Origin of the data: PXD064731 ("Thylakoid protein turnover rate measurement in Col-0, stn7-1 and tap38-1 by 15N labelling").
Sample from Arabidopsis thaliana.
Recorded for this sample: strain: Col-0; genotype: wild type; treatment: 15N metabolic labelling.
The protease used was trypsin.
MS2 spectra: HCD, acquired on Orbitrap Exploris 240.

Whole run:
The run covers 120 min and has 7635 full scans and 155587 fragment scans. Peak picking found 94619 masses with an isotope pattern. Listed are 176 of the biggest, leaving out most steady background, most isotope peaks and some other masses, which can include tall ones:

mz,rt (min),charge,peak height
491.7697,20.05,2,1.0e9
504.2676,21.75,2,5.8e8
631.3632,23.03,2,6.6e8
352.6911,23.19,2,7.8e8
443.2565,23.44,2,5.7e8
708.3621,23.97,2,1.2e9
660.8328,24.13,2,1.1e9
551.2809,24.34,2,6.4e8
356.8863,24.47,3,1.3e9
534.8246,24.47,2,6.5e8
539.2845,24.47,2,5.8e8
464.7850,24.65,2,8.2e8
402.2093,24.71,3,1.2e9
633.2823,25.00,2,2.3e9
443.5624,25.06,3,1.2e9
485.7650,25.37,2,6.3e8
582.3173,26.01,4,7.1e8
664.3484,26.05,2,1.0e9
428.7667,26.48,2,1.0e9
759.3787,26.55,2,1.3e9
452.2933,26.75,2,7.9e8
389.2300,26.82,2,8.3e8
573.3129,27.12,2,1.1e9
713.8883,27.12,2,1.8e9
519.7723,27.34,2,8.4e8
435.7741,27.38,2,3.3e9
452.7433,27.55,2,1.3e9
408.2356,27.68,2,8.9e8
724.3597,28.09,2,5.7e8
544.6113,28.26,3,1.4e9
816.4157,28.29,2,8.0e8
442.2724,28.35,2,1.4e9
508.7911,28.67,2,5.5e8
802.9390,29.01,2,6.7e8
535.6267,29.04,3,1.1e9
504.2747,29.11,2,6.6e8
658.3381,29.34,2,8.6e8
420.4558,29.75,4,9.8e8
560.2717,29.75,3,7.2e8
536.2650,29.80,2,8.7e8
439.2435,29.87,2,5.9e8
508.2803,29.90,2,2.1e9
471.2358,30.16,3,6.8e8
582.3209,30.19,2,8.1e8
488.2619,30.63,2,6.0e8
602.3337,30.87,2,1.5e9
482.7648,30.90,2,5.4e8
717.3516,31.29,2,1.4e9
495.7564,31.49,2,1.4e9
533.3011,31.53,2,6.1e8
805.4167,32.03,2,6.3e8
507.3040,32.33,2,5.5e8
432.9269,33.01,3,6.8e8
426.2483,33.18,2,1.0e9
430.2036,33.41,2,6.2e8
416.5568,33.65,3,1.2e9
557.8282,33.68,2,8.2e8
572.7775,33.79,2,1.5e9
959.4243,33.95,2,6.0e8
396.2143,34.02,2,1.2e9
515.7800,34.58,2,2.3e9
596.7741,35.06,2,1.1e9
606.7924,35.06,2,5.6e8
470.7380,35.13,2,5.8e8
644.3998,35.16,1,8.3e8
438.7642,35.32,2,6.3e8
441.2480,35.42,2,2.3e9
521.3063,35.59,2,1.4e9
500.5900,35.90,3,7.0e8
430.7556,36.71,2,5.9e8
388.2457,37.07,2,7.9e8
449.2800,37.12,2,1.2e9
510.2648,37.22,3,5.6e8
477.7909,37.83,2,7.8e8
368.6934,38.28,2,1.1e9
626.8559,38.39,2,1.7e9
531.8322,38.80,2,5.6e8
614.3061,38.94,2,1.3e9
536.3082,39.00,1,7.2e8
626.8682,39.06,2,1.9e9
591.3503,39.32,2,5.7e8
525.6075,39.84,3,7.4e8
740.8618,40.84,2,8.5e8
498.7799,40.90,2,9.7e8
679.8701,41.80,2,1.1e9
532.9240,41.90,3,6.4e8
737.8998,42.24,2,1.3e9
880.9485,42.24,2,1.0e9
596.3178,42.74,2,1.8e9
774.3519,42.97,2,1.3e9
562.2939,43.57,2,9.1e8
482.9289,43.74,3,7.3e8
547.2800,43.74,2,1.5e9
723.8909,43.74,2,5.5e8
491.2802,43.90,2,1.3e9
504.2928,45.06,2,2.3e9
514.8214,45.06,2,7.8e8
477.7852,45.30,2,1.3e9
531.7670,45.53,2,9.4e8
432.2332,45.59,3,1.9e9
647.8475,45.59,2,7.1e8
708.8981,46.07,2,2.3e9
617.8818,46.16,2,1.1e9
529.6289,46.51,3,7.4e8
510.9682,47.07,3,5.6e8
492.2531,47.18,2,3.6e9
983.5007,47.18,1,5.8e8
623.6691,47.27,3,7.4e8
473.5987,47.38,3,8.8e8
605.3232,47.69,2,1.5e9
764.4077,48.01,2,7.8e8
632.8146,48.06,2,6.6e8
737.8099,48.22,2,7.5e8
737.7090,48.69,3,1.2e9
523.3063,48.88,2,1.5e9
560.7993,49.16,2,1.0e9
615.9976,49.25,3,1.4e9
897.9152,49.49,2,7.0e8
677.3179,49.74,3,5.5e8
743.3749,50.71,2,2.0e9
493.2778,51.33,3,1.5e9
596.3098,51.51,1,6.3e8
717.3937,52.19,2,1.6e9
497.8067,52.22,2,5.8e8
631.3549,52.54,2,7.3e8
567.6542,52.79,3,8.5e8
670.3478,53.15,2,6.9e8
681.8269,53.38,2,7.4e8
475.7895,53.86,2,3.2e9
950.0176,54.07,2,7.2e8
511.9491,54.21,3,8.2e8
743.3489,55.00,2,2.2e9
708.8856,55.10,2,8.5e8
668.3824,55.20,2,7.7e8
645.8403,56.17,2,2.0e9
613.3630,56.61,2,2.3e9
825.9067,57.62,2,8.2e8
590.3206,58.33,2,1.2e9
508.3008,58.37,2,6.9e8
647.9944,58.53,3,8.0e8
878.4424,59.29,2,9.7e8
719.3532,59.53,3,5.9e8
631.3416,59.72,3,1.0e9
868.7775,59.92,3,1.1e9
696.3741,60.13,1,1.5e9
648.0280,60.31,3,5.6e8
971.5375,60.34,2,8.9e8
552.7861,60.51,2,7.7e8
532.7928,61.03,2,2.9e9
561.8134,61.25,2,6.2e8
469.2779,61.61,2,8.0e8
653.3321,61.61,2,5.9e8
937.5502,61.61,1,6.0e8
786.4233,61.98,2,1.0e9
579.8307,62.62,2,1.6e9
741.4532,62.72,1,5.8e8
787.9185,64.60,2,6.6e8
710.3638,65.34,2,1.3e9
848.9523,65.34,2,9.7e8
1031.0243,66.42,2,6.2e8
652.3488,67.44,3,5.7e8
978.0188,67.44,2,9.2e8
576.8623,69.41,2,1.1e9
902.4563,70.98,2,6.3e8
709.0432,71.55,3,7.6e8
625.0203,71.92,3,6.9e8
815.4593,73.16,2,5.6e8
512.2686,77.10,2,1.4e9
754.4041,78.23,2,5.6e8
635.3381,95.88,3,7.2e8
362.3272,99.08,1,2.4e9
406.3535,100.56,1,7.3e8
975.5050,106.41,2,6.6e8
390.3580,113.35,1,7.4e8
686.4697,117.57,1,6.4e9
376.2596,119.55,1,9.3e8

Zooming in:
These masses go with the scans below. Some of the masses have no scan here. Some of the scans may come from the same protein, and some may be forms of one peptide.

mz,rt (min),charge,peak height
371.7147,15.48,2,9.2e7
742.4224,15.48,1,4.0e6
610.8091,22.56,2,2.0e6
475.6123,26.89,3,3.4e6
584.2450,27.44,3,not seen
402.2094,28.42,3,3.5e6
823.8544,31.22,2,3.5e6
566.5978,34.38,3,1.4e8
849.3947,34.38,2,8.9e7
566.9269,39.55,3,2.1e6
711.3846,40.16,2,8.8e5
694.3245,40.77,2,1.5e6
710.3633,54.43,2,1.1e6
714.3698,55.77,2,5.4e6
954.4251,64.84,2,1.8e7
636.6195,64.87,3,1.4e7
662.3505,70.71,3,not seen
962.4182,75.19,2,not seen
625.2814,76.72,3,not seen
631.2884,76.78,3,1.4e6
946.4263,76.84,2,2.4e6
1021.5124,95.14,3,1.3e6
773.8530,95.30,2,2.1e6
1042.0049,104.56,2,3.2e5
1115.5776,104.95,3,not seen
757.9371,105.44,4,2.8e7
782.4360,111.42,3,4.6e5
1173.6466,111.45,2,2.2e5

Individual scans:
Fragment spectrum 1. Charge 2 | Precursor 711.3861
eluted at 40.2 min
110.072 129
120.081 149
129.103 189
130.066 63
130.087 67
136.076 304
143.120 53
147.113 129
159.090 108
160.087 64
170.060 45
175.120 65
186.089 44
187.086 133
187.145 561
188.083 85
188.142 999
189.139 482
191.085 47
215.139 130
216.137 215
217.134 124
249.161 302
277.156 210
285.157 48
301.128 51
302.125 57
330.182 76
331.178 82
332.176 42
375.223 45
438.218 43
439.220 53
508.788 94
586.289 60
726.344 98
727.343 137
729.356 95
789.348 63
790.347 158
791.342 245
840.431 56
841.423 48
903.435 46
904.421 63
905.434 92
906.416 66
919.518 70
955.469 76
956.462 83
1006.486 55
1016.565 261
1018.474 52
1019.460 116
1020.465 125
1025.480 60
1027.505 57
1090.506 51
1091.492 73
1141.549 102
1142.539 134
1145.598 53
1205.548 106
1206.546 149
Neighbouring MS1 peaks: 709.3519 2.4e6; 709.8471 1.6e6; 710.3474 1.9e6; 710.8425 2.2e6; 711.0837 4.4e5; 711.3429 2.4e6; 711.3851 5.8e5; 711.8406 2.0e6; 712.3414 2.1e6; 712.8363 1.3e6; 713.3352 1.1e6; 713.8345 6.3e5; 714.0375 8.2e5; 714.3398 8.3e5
Putative IDs:
* LYEPSSGSIIIDK - 0.90
Peak labels: y_1-H2O (129.103); y_1-NH3 (130.087); imm. Y (136.076); y_1 (147.113); a_2 (249.161); b_2 (277.156); y_3 (375.223); y_10++ (508.788); y_9 (919.518); y_10 (1016.565); y_11 (1145.598)

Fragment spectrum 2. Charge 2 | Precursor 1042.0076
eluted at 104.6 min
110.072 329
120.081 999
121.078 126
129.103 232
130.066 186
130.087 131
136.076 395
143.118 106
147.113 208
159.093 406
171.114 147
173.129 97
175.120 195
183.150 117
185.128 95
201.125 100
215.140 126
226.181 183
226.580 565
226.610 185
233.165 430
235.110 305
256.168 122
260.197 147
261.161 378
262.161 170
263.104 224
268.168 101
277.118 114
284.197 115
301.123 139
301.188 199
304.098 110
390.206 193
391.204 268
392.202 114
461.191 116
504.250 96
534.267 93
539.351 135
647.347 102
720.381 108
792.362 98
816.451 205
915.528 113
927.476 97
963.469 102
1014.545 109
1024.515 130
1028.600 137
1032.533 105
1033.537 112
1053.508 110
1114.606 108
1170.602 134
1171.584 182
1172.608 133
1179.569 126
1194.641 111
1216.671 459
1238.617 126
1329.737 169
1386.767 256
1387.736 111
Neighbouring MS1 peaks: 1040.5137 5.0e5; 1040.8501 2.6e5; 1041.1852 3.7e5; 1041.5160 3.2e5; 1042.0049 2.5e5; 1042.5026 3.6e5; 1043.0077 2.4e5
Putative IDs:
* DFMDGMGLGMLVEQLGELK - 0.99
Peak labels: imm. F (120.081); y_1-H2O (129.103); y_1-NH3 (130.087); y_1 (147.113); a_2 (235.110); y_2 (260.197); b_2 (263.104); internal MDG (304.098); y_7 (816.451); y_8 (915.528); y_9 (1028.600); y_11 (1216.671); y_12 (1329.737); y_13 (1386.767)

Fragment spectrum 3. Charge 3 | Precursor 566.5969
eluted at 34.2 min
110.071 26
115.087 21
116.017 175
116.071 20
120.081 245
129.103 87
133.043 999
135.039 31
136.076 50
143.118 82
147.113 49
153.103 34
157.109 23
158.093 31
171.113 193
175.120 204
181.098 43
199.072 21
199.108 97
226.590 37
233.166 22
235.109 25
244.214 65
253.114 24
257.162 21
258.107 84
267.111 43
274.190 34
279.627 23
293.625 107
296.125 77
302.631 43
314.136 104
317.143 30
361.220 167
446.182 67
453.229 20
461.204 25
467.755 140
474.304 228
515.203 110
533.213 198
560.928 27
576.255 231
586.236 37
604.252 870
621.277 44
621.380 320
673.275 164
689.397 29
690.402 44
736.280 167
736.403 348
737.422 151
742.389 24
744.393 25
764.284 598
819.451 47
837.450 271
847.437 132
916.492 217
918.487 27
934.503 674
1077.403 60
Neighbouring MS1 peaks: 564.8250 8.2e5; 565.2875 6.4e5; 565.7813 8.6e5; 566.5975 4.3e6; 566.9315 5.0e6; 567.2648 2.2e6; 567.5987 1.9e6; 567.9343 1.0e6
Putative IDs:
* RC(cam)ESAC(cam)PTDFLSVR - 0.99
Peak labels: imm. F (120.081); imm. C(cam) (133.043); y_1-H2O (157.109); y_1-NH3 (158.093); internal PT-CO (171.113); y_1 (175.120); internal PT-H2O (181.098); internal PT (199.108); y_2-NH3 (257.162); b_4-H2O++ (258.107); b_4++ (267.111); y_2 (274.190); b_5-H2O++ (293.625); internal PTD-H2O (296.125); b_5++ (302.631); internal PTD (314.136); b_2 (317.143); y_3 (361.220); b_3 (446.182); internal PTDF (461.204); y_8++ (467.755); y_4 (474.304); b_4-H2O (515.203); b_4 (533.213); precursor-NH3+++ (560.928); a_5 (576.255); b_5-H2O (586.236); b_5 (604.252); y_5 (621.380); y_6 (736.403); b_6 (764.284); y_7 (837.450); y_8-H2O (916.492); y_8 (934.503); b_9 (1077.403)

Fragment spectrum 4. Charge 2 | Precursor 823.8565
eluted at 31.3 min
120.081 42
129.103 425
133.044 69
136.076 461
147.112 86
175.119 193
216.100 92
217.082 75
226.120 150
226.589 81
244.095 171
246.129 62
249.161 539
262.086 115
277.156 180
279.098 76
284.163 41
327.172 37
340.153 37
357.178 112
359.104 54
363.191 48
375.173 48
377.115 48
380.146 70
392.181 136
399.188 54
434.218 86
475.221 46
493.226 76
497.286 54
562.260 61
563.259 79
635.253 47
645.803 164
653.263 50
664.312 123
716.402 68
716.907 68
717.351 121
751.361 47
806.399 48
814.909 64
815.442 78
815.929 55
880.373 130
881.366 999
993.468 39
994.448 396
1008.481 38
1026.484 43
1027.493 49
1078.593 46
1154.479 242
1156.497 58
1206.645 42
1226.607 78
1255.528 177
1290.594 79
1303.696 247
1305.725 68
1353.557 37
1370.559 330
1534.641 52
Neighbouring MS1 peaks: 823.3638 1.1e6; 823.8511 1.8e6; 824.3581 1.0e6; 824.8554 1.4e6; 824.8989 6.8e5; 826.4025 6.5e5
Putative IDs:
* IYDTC(cam)IGC(cam)TQ(deam)C(cam)VR - 0.99
Peak labels: imm. C(cam) (133.044); imm. Y (136.076); y_1 (175.119); internal DT (217.082); a_2 (249.161); internal TC(cam) (262.086); b_2 (277.156); internal YD (279.098); internal DTC(cam)-H2O (359.104); internal TC(cam)I (375.173); internal DTC(cam) (377.115); internal YDT (380.146); b_3 (392.181); y_3 (434.218); b_4-H2O (475.221); b_4 (493.226); y_4 (563.259); b_5-H2O (635.253); b_5 (653.263); y_5 (664.312); y_7 (881.366); y_8 (994.448); y_9 (1154.479); y_10 (1255.528); y_11 (1370.559)

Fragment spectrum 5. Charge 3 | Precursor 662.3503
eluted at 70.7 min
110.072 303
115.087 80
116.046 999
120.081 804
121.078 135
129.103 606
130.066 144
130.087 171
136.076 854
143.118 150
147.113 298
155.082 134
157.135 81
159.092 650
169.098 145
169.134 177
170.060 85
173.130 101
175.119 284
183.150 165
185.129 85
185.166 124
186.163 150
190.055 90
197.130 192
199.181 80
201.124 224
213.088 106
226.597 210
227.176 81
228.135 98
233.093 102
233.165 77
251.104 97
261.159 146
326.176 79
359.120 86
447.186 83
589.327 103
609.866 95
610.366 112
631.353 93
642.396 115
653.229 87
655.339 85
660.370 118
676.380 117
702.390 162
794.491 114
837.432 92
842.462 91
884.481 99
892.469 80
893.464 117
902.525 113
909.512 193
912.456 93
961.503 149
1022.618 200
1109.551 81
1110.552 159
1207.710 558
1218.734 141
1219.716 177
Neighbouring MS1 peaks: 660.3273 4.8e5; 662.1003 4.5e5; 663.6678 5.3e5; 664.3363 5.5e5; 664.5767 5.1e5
Putative IDs:
* YDENMLPVLDGLNLHIK picked at isotope +1 - 0.90
Peak labels: imm. H (110.072); y_1-H2O (129.103); y_1-NH3 (130.087); imm. Y (136.076); y_1 (147.113); a_2 (251.104); internal DEN (359.120); y_11++ (609.866); y_11++ isotope (610.366); b_5 (653.229); y_7 (794.491); y_8 (909.512); y_9 (1022.618); y_11 (1218.734)

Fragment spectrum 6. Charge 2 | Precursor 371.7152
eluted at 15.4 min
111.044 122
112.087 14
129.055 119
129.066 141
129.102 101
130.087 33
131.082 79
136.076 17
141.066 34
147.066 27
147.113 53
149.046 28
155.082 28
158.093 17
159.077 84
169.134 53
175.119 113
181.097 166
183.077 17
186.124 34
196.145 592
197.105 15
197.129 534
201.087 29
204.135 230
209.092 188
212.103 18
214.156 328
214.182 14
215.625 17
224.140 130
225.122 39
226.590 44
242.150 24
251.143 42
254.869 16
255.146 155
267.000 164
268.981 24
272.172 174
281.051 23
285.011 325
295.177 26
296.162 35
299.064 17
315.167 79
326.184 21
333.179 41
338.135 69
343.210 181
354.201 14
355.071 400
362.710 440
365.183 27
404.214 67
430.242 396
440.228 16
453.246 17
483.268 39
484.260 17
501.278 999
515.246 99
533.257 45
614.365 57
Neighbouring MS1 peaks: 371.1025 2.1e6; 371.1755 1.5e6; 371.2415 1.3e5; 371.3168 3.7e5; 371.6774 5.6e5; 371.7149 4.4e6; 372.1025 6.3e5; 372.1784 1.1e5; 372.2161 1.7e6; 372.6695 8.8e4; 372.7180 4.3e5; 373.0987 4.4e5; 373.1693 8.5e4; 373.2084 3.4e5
Putative IDs:
* QIASAPR - 0.99
Peak labels: imm. R-NH3 (112.087); internal AS-CO (131.082); internal AS-H2O (141.066); y_1-NH3 (158.093); internal AS (159.077); y_1 (175.119); a_2 (214.156); y_4++ (215.625); b_2-H2O (224.140); b_2-NH3 (225.122); b_2 (242.150); y_5++ (251.143); y_2-NH3 (255.146); y_2 (272.172); b_3-H2O (295.177); b_3-NH3 (296.162); y_3-NH3 (326.184); y_3 (343.210); precursor-H2O++ (362.710); y_4 (430.242); b_5-H2O (453.246); y_5-H2O (483.268); y_5 (501.278); y_6 (614.365)

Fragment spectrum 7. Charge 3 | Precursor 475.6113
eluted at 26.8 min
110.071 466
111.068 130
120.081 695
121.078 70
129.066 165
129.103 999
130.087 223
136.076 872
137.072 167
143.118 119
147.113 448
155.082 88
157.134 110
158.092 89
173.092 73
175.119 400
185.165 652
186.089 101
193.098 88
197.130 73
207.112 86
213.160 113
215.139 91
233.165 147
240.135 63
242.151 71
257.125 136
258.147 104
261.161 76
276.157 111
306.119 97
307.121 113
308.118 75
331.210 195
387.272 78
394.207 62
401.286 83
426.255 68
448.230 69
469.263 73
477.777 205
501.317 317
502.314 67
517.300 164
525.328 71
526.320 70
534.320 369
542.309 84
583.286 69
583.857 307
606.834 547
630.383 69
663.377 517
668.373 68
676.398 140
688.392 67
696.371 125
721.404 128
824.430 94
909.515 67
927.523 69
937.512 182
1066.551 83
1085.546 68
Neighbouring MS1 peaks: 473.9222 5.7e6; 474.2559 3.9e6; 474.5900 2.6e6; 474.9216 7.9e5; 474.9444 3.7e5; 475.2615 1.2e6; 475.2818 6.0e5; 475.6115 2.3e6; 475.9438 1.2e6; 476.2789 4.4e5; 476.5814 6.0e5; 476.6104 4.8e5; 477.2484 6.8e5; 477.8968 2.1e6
Putative IDs:
* VIERPEAIQLEK - 0.99
Peak labels: y_1-H2O (129.103); y_1-NH3 (130.087); y_1 (147.113); a_2 (185.165); b_2 (213.160); y_2-H2O (258.147); y_2 (276.157); y_4 (517.300); y_9++ (542.309); y_10++ (606.834); y_5 (630.383); y_11++ (663.377); y_8-H2O (909.515); y_8 (927.523)

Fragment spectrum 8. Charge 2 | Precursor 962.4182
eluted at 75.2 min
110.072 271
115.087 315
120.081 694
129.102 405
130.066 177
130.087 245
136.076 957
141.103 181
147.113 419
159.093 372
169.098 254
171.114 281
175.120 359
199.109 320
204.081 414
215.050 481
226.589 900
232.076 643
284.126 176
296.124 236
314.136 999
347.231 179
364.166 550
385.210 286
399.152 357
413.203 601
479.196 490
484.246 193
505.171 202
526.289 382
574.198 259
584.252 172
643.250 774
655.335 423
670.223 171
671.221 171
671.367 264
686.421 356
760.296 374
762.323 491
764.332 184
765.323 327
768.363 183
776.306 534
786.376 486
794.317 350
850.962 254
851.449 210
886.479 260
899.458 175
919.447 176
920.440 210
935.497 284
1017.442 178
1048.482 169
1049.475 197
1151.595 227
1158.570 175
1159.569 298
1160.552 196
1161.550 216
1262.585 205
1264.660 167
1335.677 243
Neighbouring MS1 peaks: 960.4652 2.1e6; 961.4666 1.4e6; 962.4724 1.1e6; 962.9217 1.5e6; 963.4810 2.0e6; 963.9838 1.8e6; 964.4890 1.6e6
Putative IDs:
* AC(cam)PTDVLEMIPW(diox)DGC(cam)K - 0.25
* AC(cam)PTDVLEM(diox)IPWDGC(cam)K - 0.10
Peak labels (first sequence): y_1-H2O (129.102); y_1-NH3 (130.087); y_1 (147.113); imm. W (159.093); a_2 (204.081); b_2 (232.076); internal PTD-H2O (296.124); internal PTD (314.136); y_3 (364.166); internal PTDV (413.203); y_4 (479.196); internal PTDVL (526.289); y_9++ (584.252); internal PTDVLE (655.335); y_6-H2O (776.306); y_6 (794.317); b_9 (1017.442)

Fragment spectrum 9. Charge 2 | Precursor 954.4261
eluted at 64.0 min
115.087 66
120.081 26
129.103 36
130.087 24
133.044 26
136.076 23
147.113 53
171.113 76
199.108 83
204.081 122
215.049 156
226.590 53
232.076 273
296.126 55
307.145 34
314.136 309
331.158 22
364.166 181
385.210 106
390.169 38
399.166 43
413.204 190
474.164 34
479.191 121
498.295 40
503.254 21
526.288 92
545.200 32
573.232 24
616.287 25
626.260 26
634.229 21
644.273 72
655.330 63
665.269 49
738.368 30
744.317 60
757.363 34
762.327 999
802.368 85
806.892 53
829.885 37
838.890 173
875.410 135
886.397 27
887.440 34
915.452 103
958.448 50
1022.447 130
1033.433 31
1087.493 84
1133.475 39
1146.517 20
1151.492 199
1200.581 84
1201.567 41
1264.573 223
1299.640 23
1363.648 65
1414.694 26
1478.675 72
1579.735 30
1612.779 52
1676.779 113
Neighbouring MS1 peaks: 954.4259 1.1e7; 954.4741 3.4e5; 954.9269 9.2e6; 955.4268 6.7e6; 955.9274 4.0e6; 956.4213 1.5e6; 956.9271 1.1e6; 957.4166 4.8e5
Putative IDs:
* AC(cam)PTDVLEM(ox)IPWDGC(cam)K - 0.99
Peak labels: y_1-H2O (129.103); y_1-NH3 (130.087); imm. C(cam) (133.044); y_1 (147.113); internal PT-CO (171.113); internal PT (199.108); a_2 (204.081); b_2 (232.076); internal PTD-H2O (296.126); y_2 (307.145); internal PTD (314.136); y_3 (364.166); internal LEM(ox) (390.169); internal PWD (399.166); internal PTDV (413.204); internal C(cam)PTD (474.164); y_4 (479.191); internal LEM(ox)I (503.254); internal PTDVL (526.288); b_5 (545.200); b_6-H2O (626.260); b_6 (644.273); internal PTDVLE (655.330); y_5 (665.269); y_6-H2O (744.317); b_7 (757.363); y_6 (762.327); y_14-CH4SO++ (806.892); y_14-H2O++ (829.885); y_14++ (838.890); y_7 (875.410); b_8 (886.397); y_8-CH4SO (958.448); y_8 (1022.447); b_9 (1033.433); y_9-CH4SO (1087.493); y_9-H2O (1133.475); b_10 (1146.517); y_9 (1151.492); y_10-CH4SO (1200.581); y_10 (1264.573); y_11-CH4SO (1299.640); y_11 (1363.648); y_12 (1478.675); y_13 (1579.735); y_14-CH4SO (1612.779); y_14 (1676.779)

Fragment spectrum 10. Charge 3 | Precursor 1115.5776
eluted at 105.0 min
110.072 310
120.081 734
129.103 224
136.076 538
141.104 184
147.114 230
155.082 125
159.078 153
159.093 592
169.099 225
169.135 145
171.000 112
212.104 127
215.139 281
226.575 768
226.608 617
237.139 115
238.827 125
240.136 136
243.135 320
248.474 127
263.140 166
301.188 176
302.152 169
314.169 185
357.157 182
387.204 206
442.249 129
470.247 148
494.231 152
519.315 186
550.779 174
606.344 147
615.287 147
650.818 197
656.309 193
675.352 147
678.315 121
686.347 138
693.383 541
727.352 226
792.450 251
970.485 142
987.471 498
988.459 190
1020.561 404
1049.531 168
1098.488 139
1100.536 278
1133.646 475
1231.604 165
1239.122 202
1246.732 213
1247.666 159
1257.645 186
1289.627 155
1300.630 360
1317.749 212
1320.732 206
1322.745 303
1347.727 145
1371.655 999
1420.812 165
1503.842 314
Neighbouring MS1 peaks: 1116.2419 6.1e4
Putative IDs:
* HVTFSTADGALEAAPAMGIADAILDLVSSGTTLK picked at isotope +1 - 0.90
Peak labels: imm. H (110.072); imm. F (120.081); y_1-H2O (129.103); internal AP-CO (141.104); y_1 (147.114); internal GT (159.078); internal AP (169.099); internal TL (215.139); b_2 (237.139); internal AAP (240.136); b_4++ (243.135); internal MGI (302.152); internal PAMGI (470.247); b_10++ (494.231); y_5 (519.315); b_11++ (550.779); y_6 (606.344); b_12++ (615.287); b_13++ (650.818); b_14++ (686.347); y_7 (693.383); y_8 (792.450); b_10 (987.471); y_10 (1020.561); b_11 (1100.536); y_11 (1133.646); y_12 (1246.732); b_13 (1300.630); y_13 (1317.749); b_14 (1371.655); y_15 (1503.842)

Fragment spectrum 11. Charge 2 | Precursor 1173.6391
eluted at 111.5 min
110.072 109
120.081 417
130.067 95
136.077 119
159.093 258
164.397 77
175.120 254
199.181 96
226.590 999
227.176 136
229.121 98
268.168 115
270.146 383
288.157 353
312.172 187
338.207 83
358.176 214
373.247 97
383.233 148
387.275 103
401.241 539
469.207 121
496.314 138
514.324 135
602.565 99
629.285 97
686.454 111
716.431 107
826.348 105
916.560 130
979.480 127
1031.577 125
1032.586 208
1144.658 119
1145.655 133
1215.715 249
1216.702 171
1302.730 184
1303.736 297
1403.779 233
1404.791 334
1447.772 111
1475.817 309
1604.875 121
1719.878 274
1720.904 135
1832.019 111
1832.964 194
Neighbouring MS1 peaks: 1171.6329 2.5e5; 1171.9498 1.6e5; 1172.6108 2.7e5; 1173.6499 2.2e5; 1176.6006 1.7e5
Putative IDs:
* SSILILDEATSALDSLSELLVR picked at isotope +1 - 0.99
Peak labels: y_1 (175.120); b_3-H2O (270.146); b_3 (288.157); a_4 (373.247); b_4-H2O (383.233); y_3 (387.275); b_4 (401.241); b_5-H2O (496.314); b_5 (514.324); y_6 (716.431); y_8 (916.560); y_9 (1031.577); y_9 isotope (1032.586); y_10 (1144.658); y_10 isotope (1145.655); y_11 (1215.715); y_12 (1302.730); y_12 isotope (1303.736); y_13 (1403.779); y_13 isotope (1404.791)

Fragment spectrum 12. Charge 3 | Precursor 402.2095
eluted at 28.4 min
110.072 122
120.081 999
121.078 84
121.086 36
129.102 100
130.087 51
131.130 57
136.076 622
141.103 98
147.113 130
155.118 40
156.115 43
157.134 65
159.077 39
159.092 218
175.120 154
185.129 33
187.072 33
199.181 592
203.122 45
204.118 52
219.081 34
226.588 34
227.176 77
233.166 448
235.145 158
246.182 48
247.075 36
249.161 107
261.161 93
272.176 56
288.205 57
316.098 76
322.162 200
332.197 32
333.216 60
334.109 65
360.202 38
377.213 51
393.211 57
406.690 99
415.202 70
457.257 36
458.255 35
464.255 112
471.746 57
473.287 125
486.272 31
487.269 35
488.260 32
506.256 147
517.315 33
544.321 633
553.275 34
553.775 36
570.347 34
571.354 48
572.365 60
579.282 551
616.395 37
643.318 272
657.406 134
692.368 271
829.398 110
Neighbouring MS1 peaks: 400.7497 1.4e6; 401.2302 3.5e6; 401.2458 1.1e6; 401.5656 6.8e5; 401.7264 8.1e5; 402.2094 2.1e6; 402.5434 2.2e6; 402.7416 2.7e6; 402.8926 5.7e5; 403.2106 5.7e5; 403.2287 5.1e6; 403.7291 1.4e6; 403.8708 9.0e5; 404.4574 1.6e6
Putative IDs:
* VYLWHETTR - 0.99
Peak labels: imm. H (110.072); imm. Y (136.076); imm. W (159.092); y_1 (175.120); a_2 (235.145); y_5++ (322.162); y_3 (377.213); y_6-NH3++ (406.690); y_6++ (415.202); y_7++ (471.746); y_4 (506.256); y_8++ (553.275); y_8++ isotope (553.775); y_5 (643.318); y_6 (829.398)

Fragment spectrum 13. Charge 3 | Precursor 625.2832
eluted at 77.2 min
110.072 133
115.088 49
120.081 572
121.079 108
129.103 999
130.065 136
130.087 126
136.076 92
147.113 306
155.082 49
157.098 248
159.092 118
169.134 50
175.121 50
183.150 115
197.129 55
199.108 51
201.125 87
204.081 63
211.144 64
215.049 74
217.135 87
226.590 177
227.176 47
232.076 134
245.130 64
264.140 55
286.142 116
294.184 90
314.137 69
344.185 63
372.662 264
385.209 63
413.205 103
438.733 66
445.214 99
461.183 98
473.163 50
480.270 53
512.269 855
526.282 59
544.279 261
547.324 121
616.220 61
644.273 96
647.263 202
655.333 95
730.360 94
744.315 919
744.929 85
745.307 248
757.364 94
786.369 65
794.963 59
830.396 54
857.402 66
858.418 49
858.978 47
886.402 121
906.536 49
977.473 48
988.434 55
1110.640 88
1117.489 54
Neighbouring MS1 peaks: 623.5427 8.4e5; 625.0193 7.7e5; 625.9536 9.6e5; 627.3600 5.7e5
Against scan 9, this peptide measures about 34.01 Da lighter. The peaks in common include that scan's b_2, b_6, b_7, b_8 and y_1. Moved by the same mass: that scan's y_8 to 988.434, y_9 to 1117.489.
Putative IDs:
* AC(cam)PTDVLEMIPWD(-h2o)GC(cam)K - 0.85
Peak labels: y_1-H2O (129.103); y_1-NH3 (130.087); y_1 (147.113); imm. W (159.092); a_2 (204.081); b_2 (232.076); internal PTD (314.137); y_6++ (372.662); internal PTDV (413.205); y_4 (461.183); b_6 (644.273); y_5 (647.263); internal PTDVLE (655.333); y_6 (744.315); b_7 (757.364); y_7 (857.402); b_8 (886.402); y_8 (988.434); y_9 (1117.489)

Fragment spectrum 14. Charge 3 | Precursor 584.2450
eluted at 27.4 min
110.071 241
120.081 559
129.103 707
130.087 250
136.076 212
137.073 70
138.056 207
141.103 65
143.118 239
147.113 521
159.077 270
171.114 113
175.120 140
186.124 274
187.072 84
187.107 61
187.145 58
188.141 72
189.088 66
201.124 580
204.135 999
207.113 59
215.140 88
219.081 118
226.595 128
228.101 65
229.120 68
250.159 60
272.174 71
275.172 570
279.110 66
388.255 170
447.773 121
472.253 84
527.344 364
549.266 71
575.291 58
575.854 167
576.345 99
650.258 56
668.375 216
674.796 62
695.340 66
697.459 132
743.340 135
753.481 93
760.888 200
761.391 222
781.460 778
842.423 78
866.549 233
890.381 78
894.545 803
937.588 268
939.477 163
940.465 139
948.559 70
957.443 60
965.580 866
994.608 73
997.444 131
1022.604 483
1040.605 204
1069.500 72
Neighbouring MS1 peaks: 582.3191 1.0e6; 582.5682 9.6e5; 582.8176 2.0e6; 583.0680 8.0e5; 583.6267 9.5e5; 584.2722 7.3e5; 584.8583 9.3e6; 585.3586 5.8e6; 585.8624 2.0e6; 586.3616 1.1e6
Putative IDs:
* DATDDFEDVGHSESAR - 0.90
Peak labels: imm. H (110.071); imm. F (120.081); a_2 (159.077); y_1 (175.120); b_2 (187.072); y_5 (549.266); y_12++ (674.796); y_7 (743.340); y_8 (842.423); y_9 (957.443)
Another precursor seems to contribute: DTVRPVILAGK, 2+, precursor 584.86. Ions: y_1 (147.113); y_2 (204.135); y_3 (275.172); y_4 (388.255); b_4 (472.253); b_6 (668.375); b_7 (781.460); b_8 (894.545); b_9 (965.580); b_10 (1022.604)

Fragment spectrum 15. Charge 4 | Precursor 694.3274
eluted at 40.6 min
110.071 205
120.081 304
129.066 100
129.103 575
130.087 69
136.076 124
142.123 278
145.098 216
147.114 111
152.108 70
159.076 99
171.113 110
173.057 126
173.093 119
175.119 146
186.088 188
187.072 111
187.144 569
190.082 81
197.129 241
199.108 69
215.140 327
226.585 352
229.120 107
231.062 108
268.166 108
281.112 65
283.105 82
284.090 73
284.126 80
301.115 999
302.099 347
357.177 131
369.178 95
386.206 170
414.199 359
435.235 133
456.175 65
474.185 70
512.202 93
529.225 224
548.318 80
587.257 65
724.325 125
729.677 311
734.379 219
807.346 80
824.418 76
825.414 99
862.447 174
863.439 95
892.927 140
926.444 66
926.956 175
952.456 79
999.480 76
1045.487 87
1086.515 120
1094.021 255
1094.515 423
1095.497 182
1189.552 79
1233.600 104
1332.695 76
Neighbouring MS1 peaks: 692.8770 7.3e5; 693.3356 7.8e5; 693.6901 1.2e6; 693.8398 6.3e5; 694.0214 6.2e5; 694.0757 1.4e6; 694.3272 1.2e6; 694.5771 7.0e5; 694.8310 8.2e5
Putative IDs: no peptide assigned

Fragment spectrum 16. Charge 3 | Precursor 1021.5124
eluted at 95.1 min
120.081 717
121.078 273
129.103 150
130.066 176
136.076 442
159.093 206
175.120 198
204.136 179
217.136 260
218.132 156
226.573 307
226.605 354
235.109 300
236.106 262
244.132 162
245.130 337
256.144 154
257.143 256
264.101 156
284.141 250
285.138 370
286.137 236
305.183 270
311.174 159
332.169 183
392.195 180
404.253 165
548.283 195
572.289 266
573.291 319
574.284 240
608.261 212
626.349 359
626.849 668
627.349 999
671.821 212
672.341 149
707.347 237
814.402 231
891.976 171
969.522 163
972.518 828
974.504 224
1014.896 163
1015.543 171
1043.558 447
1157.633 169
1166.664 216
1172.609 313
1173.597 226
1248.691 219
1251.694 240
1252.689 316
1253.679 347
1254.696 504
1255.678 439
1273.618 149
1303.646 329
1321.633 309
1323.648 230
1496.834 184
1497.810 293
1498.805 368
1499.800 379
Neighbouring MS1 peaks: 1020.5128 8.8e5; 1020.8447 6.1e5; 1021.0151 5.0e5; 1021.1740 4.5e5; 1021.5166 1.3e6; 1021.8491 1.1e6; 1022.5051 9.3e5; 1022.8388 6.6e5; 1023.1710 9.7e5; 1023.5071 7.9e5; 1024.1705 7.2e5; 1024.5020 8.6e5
Putative IDs:
* ALDMIREDSELSALTLMEAPLVDMEIR picked at isotope +1 - 0.90
Peak labels: y_1 (175.120); y_4 (548.283); b_12-H2O++ (671.821); b_13-H2O++ (707.347); b_15-H2O++ (814.402); y_8 (972.518); y_9 (1043.558); y_10 (1172.609); b_11 (1273.618); y_11 (1303.646)

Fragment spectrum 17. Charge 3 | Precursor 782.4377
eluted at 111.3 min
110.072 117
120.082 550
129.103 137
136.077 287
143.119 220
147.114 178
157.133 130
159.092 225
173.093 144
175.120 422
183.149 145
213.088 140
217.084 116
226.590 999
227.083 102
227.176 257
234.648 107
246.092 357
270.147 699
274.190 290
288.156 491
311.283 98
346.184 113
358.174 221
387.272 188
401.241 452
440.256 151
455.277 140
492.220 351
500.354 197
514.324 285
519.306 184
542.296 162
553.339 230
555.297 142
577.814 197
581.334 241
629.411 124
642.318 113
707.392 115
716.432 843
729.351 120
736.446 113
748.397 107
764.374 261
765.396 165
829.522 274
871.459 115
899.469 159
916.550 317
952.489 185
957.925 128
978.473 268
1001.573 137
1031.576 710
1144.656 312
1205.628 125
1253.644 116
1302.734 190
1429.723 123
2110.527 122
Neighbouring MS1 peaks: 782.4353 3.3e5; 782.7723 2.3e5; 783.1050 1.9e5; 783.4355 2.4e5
Putative IDs:
* SSILILDEATSALDSLSELLVR - 0.99
Peak labels: internal AT (173.093); y_1 (175.120); internal SE (217.084); internal IL (227.176); b_3-H2O (270.147); y_2 (274.190); b_3 (288.156); y_3 (387.272); b_4 (401.241); y_4 (500.354); b_5 (514.324); y_5 (629.411); y_6 (716.432); y_7 (829.522); y_8 (916.550); y_9 (1031.576); y_10 (1144.656); y_12 (1302.734); b_14 (1429.723)

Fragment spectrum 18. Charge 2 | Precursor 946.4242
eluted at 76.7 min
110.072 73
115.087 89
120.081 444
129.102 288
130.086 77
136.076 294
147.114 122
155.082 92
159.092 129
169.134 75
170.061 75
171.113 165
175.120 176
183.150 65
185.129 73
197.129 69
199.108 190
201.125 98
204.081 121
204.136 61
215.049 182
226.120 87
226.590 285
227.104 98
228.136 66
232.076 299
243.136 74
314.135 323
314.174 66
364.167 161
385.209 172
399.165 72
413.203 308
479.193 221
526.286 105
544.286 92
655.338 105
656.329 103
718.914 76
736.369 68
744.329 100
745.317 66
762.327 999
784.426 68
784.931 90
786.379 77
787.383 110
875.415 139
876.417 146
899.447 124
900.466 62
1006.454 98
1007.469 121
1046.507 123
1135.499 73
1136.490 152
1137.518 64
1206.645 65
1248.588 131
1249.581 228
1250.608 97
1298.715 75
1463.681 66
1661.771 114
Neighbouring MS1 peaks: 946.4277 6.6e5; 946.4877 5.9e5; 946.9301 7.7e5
Against scan 9, the neutral mass is about 16.00 Da lighter. Recurring here: that scan's b_2, y_1, y_3, y_4, y_6 and y_7. Shifted by that mass: scan 9's y_8 to 1006.454, y_9 to 1135.499, y_10 to 1248.588.
Putative IDs:
* AC(cam)PTDVLEMIPWDGC(cam)K - 0.99
Peak labels: y_1-H2O (129.102); y_1-NH3 (130.086); y_1 (147.114); imm. W (159.092); a_2 (204.081); b_2 (232.076); internal PTD (314.135); y_3 (364.167); internal PWD (399.165); internal PTDV (413.203); y_4 (479.193); internal PTDVL (526.286); y_6 (762.327); y_7 (875.415); y_7 isotope (876.417); y_8 (1006.454); y_9 (1135.499); y_10 (1248.588)

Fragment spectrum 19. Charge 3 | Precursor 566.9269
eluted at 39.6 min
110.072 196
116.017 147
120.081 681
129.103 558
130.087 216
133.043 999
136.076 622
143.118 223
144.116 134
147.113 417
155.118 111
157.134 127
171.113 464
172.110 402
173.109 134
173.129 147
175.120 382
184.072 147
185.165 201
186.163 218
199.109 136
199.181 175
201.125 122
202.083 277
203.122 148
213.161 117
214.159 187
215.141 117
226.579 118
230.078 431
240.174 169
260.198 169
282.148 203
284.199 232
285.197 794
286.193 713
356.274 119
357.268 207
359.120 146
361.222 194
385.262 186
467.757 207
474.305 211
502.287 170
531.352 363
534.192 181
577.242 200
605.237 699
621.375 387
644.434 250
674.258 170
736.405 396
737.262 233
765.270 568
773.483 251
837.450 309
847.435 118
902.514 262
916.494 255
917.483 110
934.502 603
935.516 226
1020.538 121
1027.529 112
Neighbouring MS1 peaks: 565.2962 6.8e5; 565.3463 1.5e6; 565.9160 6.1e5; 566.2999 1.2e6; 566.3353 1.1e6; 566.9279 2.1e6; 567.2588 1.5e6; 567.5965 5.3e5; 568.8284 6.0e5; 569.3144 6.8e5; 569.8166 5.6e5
Putative IDs: no peptide assigned

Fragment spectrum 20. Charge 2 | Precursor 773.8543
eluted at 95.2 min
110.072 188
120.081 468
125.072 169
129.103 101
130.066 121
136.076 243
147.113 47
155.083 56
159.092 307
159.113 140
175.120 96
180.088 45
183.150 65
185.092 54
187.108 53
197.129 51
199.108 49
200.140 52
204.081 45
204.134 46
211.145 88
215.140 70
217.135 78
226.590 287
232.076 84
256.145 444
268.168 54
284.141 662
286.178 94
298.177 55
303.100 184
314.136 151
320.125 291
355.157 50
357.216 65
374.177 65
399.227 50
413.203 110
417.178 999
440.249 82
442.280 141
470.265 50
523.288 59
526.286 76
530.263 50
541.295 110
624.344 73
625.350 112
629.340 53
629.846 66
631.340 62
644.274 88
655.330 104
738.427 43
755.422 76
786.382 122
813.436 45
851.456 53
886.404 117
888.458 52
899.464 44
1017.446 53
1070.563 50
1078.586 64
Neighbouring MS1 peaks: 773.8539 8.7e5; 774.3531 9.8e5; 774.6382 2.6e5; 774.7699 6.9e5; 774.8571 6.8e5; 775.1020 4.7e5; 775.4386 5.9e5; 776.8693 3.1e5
Against scan 18, the neutral mass is about 345.14 Da lighter. The peaks in common include that scan's b_2. Shifted by that mass: scan 18's y_6 to 417.178 (y_3 here), y_7 to 530.263 (y_4 here).
Putative IDs:
* AC(cam)PTDVLEMIPWD - 0.99
Peak labels: imm. W (159.092); a_2 (204.081); b_2 (232.076); internal PTD (314.136); y_2 (320.125); internal LEM (374.177); internal PTDV (413.203); y_3 (417.178); internal PTDVL (526.286); y_4 (530.263); b_6 (644.274); internal PTDVLE (655.330); b_8 (886.404); b_9 (1017.446)

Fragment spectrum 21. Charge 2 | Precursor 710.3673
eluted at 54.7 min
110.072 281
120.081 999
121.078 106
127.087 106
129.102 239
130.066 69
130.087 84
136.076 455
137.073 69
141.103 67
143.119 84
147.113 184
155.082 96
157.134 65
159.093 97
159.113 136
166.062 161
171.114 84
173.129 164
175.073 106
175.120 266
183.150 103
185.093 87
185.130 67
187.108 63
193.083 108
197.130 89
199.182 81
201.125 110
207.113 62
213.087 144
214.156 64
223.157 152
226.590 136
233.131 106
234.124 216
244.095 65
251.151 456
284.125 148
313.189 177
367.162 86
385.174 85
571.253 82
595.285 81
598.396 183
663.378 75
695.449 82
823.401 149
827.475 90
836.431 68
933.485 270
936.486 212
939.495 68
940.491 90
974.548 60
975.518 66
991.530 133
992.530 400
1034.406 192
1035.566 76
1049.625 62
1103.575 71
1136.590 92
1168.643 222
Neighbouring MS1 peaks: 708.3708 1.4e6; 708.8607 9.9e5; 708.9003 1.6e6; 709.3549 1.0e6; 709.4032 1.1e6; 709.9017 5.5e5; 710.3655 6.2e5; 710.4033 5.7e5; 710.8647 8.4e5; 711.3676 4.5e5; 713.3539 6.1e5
Putative IDs:
* PDATVLEVTFGDR - 0.99
Peak labels: imm. F (120.081); y_1 (175.120); a_2 (185.093); b_2 (213.087); b_3 (284.125); b_4-H2O (367.162); b_4 (385.174); y_5 (595.285); y_7 (823.401); y_8 (936.486); y_9 (1035.566); y_10 (1136.590)

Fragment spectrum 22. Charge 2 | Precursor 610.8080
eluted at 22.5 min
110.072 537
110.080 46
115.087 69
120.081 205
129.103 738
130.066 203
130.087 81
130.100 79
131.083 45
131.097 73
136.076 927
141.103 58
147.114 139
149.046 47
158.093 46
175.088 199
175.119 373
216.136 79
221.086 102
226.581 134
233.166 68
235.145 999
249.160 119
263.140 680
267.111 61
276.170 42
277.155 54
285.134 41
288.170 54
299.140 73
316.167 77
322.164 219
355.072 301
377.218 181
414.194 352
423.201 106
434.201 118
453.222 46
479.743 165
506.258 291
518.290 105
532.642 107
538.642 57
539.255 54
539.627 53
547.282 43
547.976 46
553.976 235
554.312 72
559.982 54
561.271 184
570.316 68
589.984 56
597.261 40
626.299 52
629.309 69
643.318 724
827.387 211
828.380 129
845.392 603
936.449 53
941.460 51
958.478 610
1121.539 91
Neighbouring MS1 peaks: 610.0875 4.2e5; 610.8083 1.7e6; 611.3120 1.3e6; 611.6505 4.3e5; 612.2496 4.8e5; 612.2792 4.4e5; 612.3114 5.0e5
Compared with scan 12, the neutral mass is about 15.99 Da heavier. Recurring here: that scan's y_1, y_3, y_4, y_5 and y_5++. Shifted by that mass, divided by the ion's charge: scan 12's y_6 to 845.392, y_6++ to 423.201, y_7++ to 479.743, y_8++ to 561.271.
Putative IDs:
* VYLW(ox)HETTR - 0.75
Peak labels: imm. H (110.072); imm. Y (136.076); y_1-NH3 (158.093); y_1 (175.119); a_2 (235.145); internal YL-CO (249.160); b_2 (263.140); internal HE (267.111); y_2 (276.170); internal YL (277.155); internal LW(ox)-CO (288.170); internal LW(ox) (316.167); y_5++ (322.164); y_3 (377.218); y_6-H2O++ (414.194); y_6++ (423.201); y_7++ (479.743); y_4 (506.258); y_8++ (561.271); y_5 (643.318); y_6-H2O (827.387); y_6 (845.392); y_7-NH3 (941.460); y_7 (958.478); y_8 (1121.539)

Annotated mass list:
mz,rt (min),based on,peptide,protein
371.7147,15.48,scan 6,QIASAPR,psaC
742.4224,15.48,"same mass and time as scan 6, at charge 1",QIASAPR,psaC
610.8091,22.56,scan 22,VYLW(ox)HETTR (uncertain),"psaC, if the peptide is right"
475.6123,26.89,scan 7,VIERPEAIQLEK,ABCB29
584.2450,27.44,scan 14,DATDDFEDVGHSESAR,CYTB5-B
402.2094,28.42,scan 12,VYLWHETTR,psaC
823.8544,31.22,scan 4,IYDTC(cam)IGC(cam)TQ(deam)C(cam)VR,psaC
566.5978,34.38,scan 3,RC(cam)ESAC(cam)PTDFLSVR,psaC
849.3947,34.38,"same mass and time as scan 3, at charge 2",RC(cam)ESAC(cam)PTDFLSVR,psaC
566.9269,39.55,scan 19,unassigned,-
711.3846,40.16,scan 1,LYEPSSGSIIIDK,ABCB29
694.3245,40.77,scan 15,unassigned,-
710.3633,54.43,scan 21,PDATVLEVTFGDR,ACR11
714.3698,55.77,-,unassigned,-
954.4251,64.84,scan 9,AC(cam)PTDVLEM(ox)IPWDGC(cam)K,psaC
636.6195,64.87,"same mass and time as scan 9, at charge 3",AC(cam)PTDVLEM(ox)IPWDGC(cam)K,psaC
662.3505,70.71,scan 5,YDENMLPVLDGLNLHIK picked at isotope +1,ABCB29
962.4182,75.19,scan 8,AC(cam)PTDVLEMIPW(diox)DGC(cam)K (only a guess),"psaC, if the peptide is right"
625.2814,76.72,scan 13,AC(cam)PTDVLEMIPWD(-h2o)GC(cam)K,psaC
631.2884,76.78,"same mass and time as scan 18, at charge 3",AC(cam)PTDVLEMIPWDGC(cam)K,psaC
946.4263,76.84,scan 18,AC(cam)PTDVLEMIPWDGC(cam)K,psaC
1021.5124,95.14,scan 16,ALDMIREDSELSALTLMEAPLVDMEIR picked at isotope +1,GET3B
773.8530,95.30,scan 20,AC(cam)PTDVLEMIPWD,psaC
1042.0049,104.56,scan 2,DFMDGMGLGMLVEQLGELK,GET3B
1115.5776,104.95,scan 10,HVTFSTADGALEAAPAMGIADAILDLVSSGTTLK picked at isotope +1,HISN1B
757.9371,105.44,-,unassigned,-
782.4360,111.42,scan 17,SSILILDEATSALDSLSELLVR,ABCB29
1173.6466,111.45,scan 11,SSILILDEATSALDSLSELLVR picked at isotope +1,ABCB29

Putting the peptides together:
- Scans 1, 5, 7, 11 and 17: 4 peptides of ABC transporter B family member 29, chloroplastic (ABCB29, Q9LZB8). These scans cover residues 380-391, 405-421, 446-458 and 554-575 of its 634 residues.
- Scans 2 and 16: 2 peptides of ATPase GET3B (GET3B, A1L4Y1). These scans cover residues 180-198 and 371-397 of its 411 residues.
- Scans 3, 4, 6, 9, 12, 13, 18 and 20: 6 peptides of Photosystem I iron-sulfur center (psaC, P62090). These scans cover residues 7-35, 38-44 and 53-75 of its 81 residues. Scans 8 and 22 may belong here too.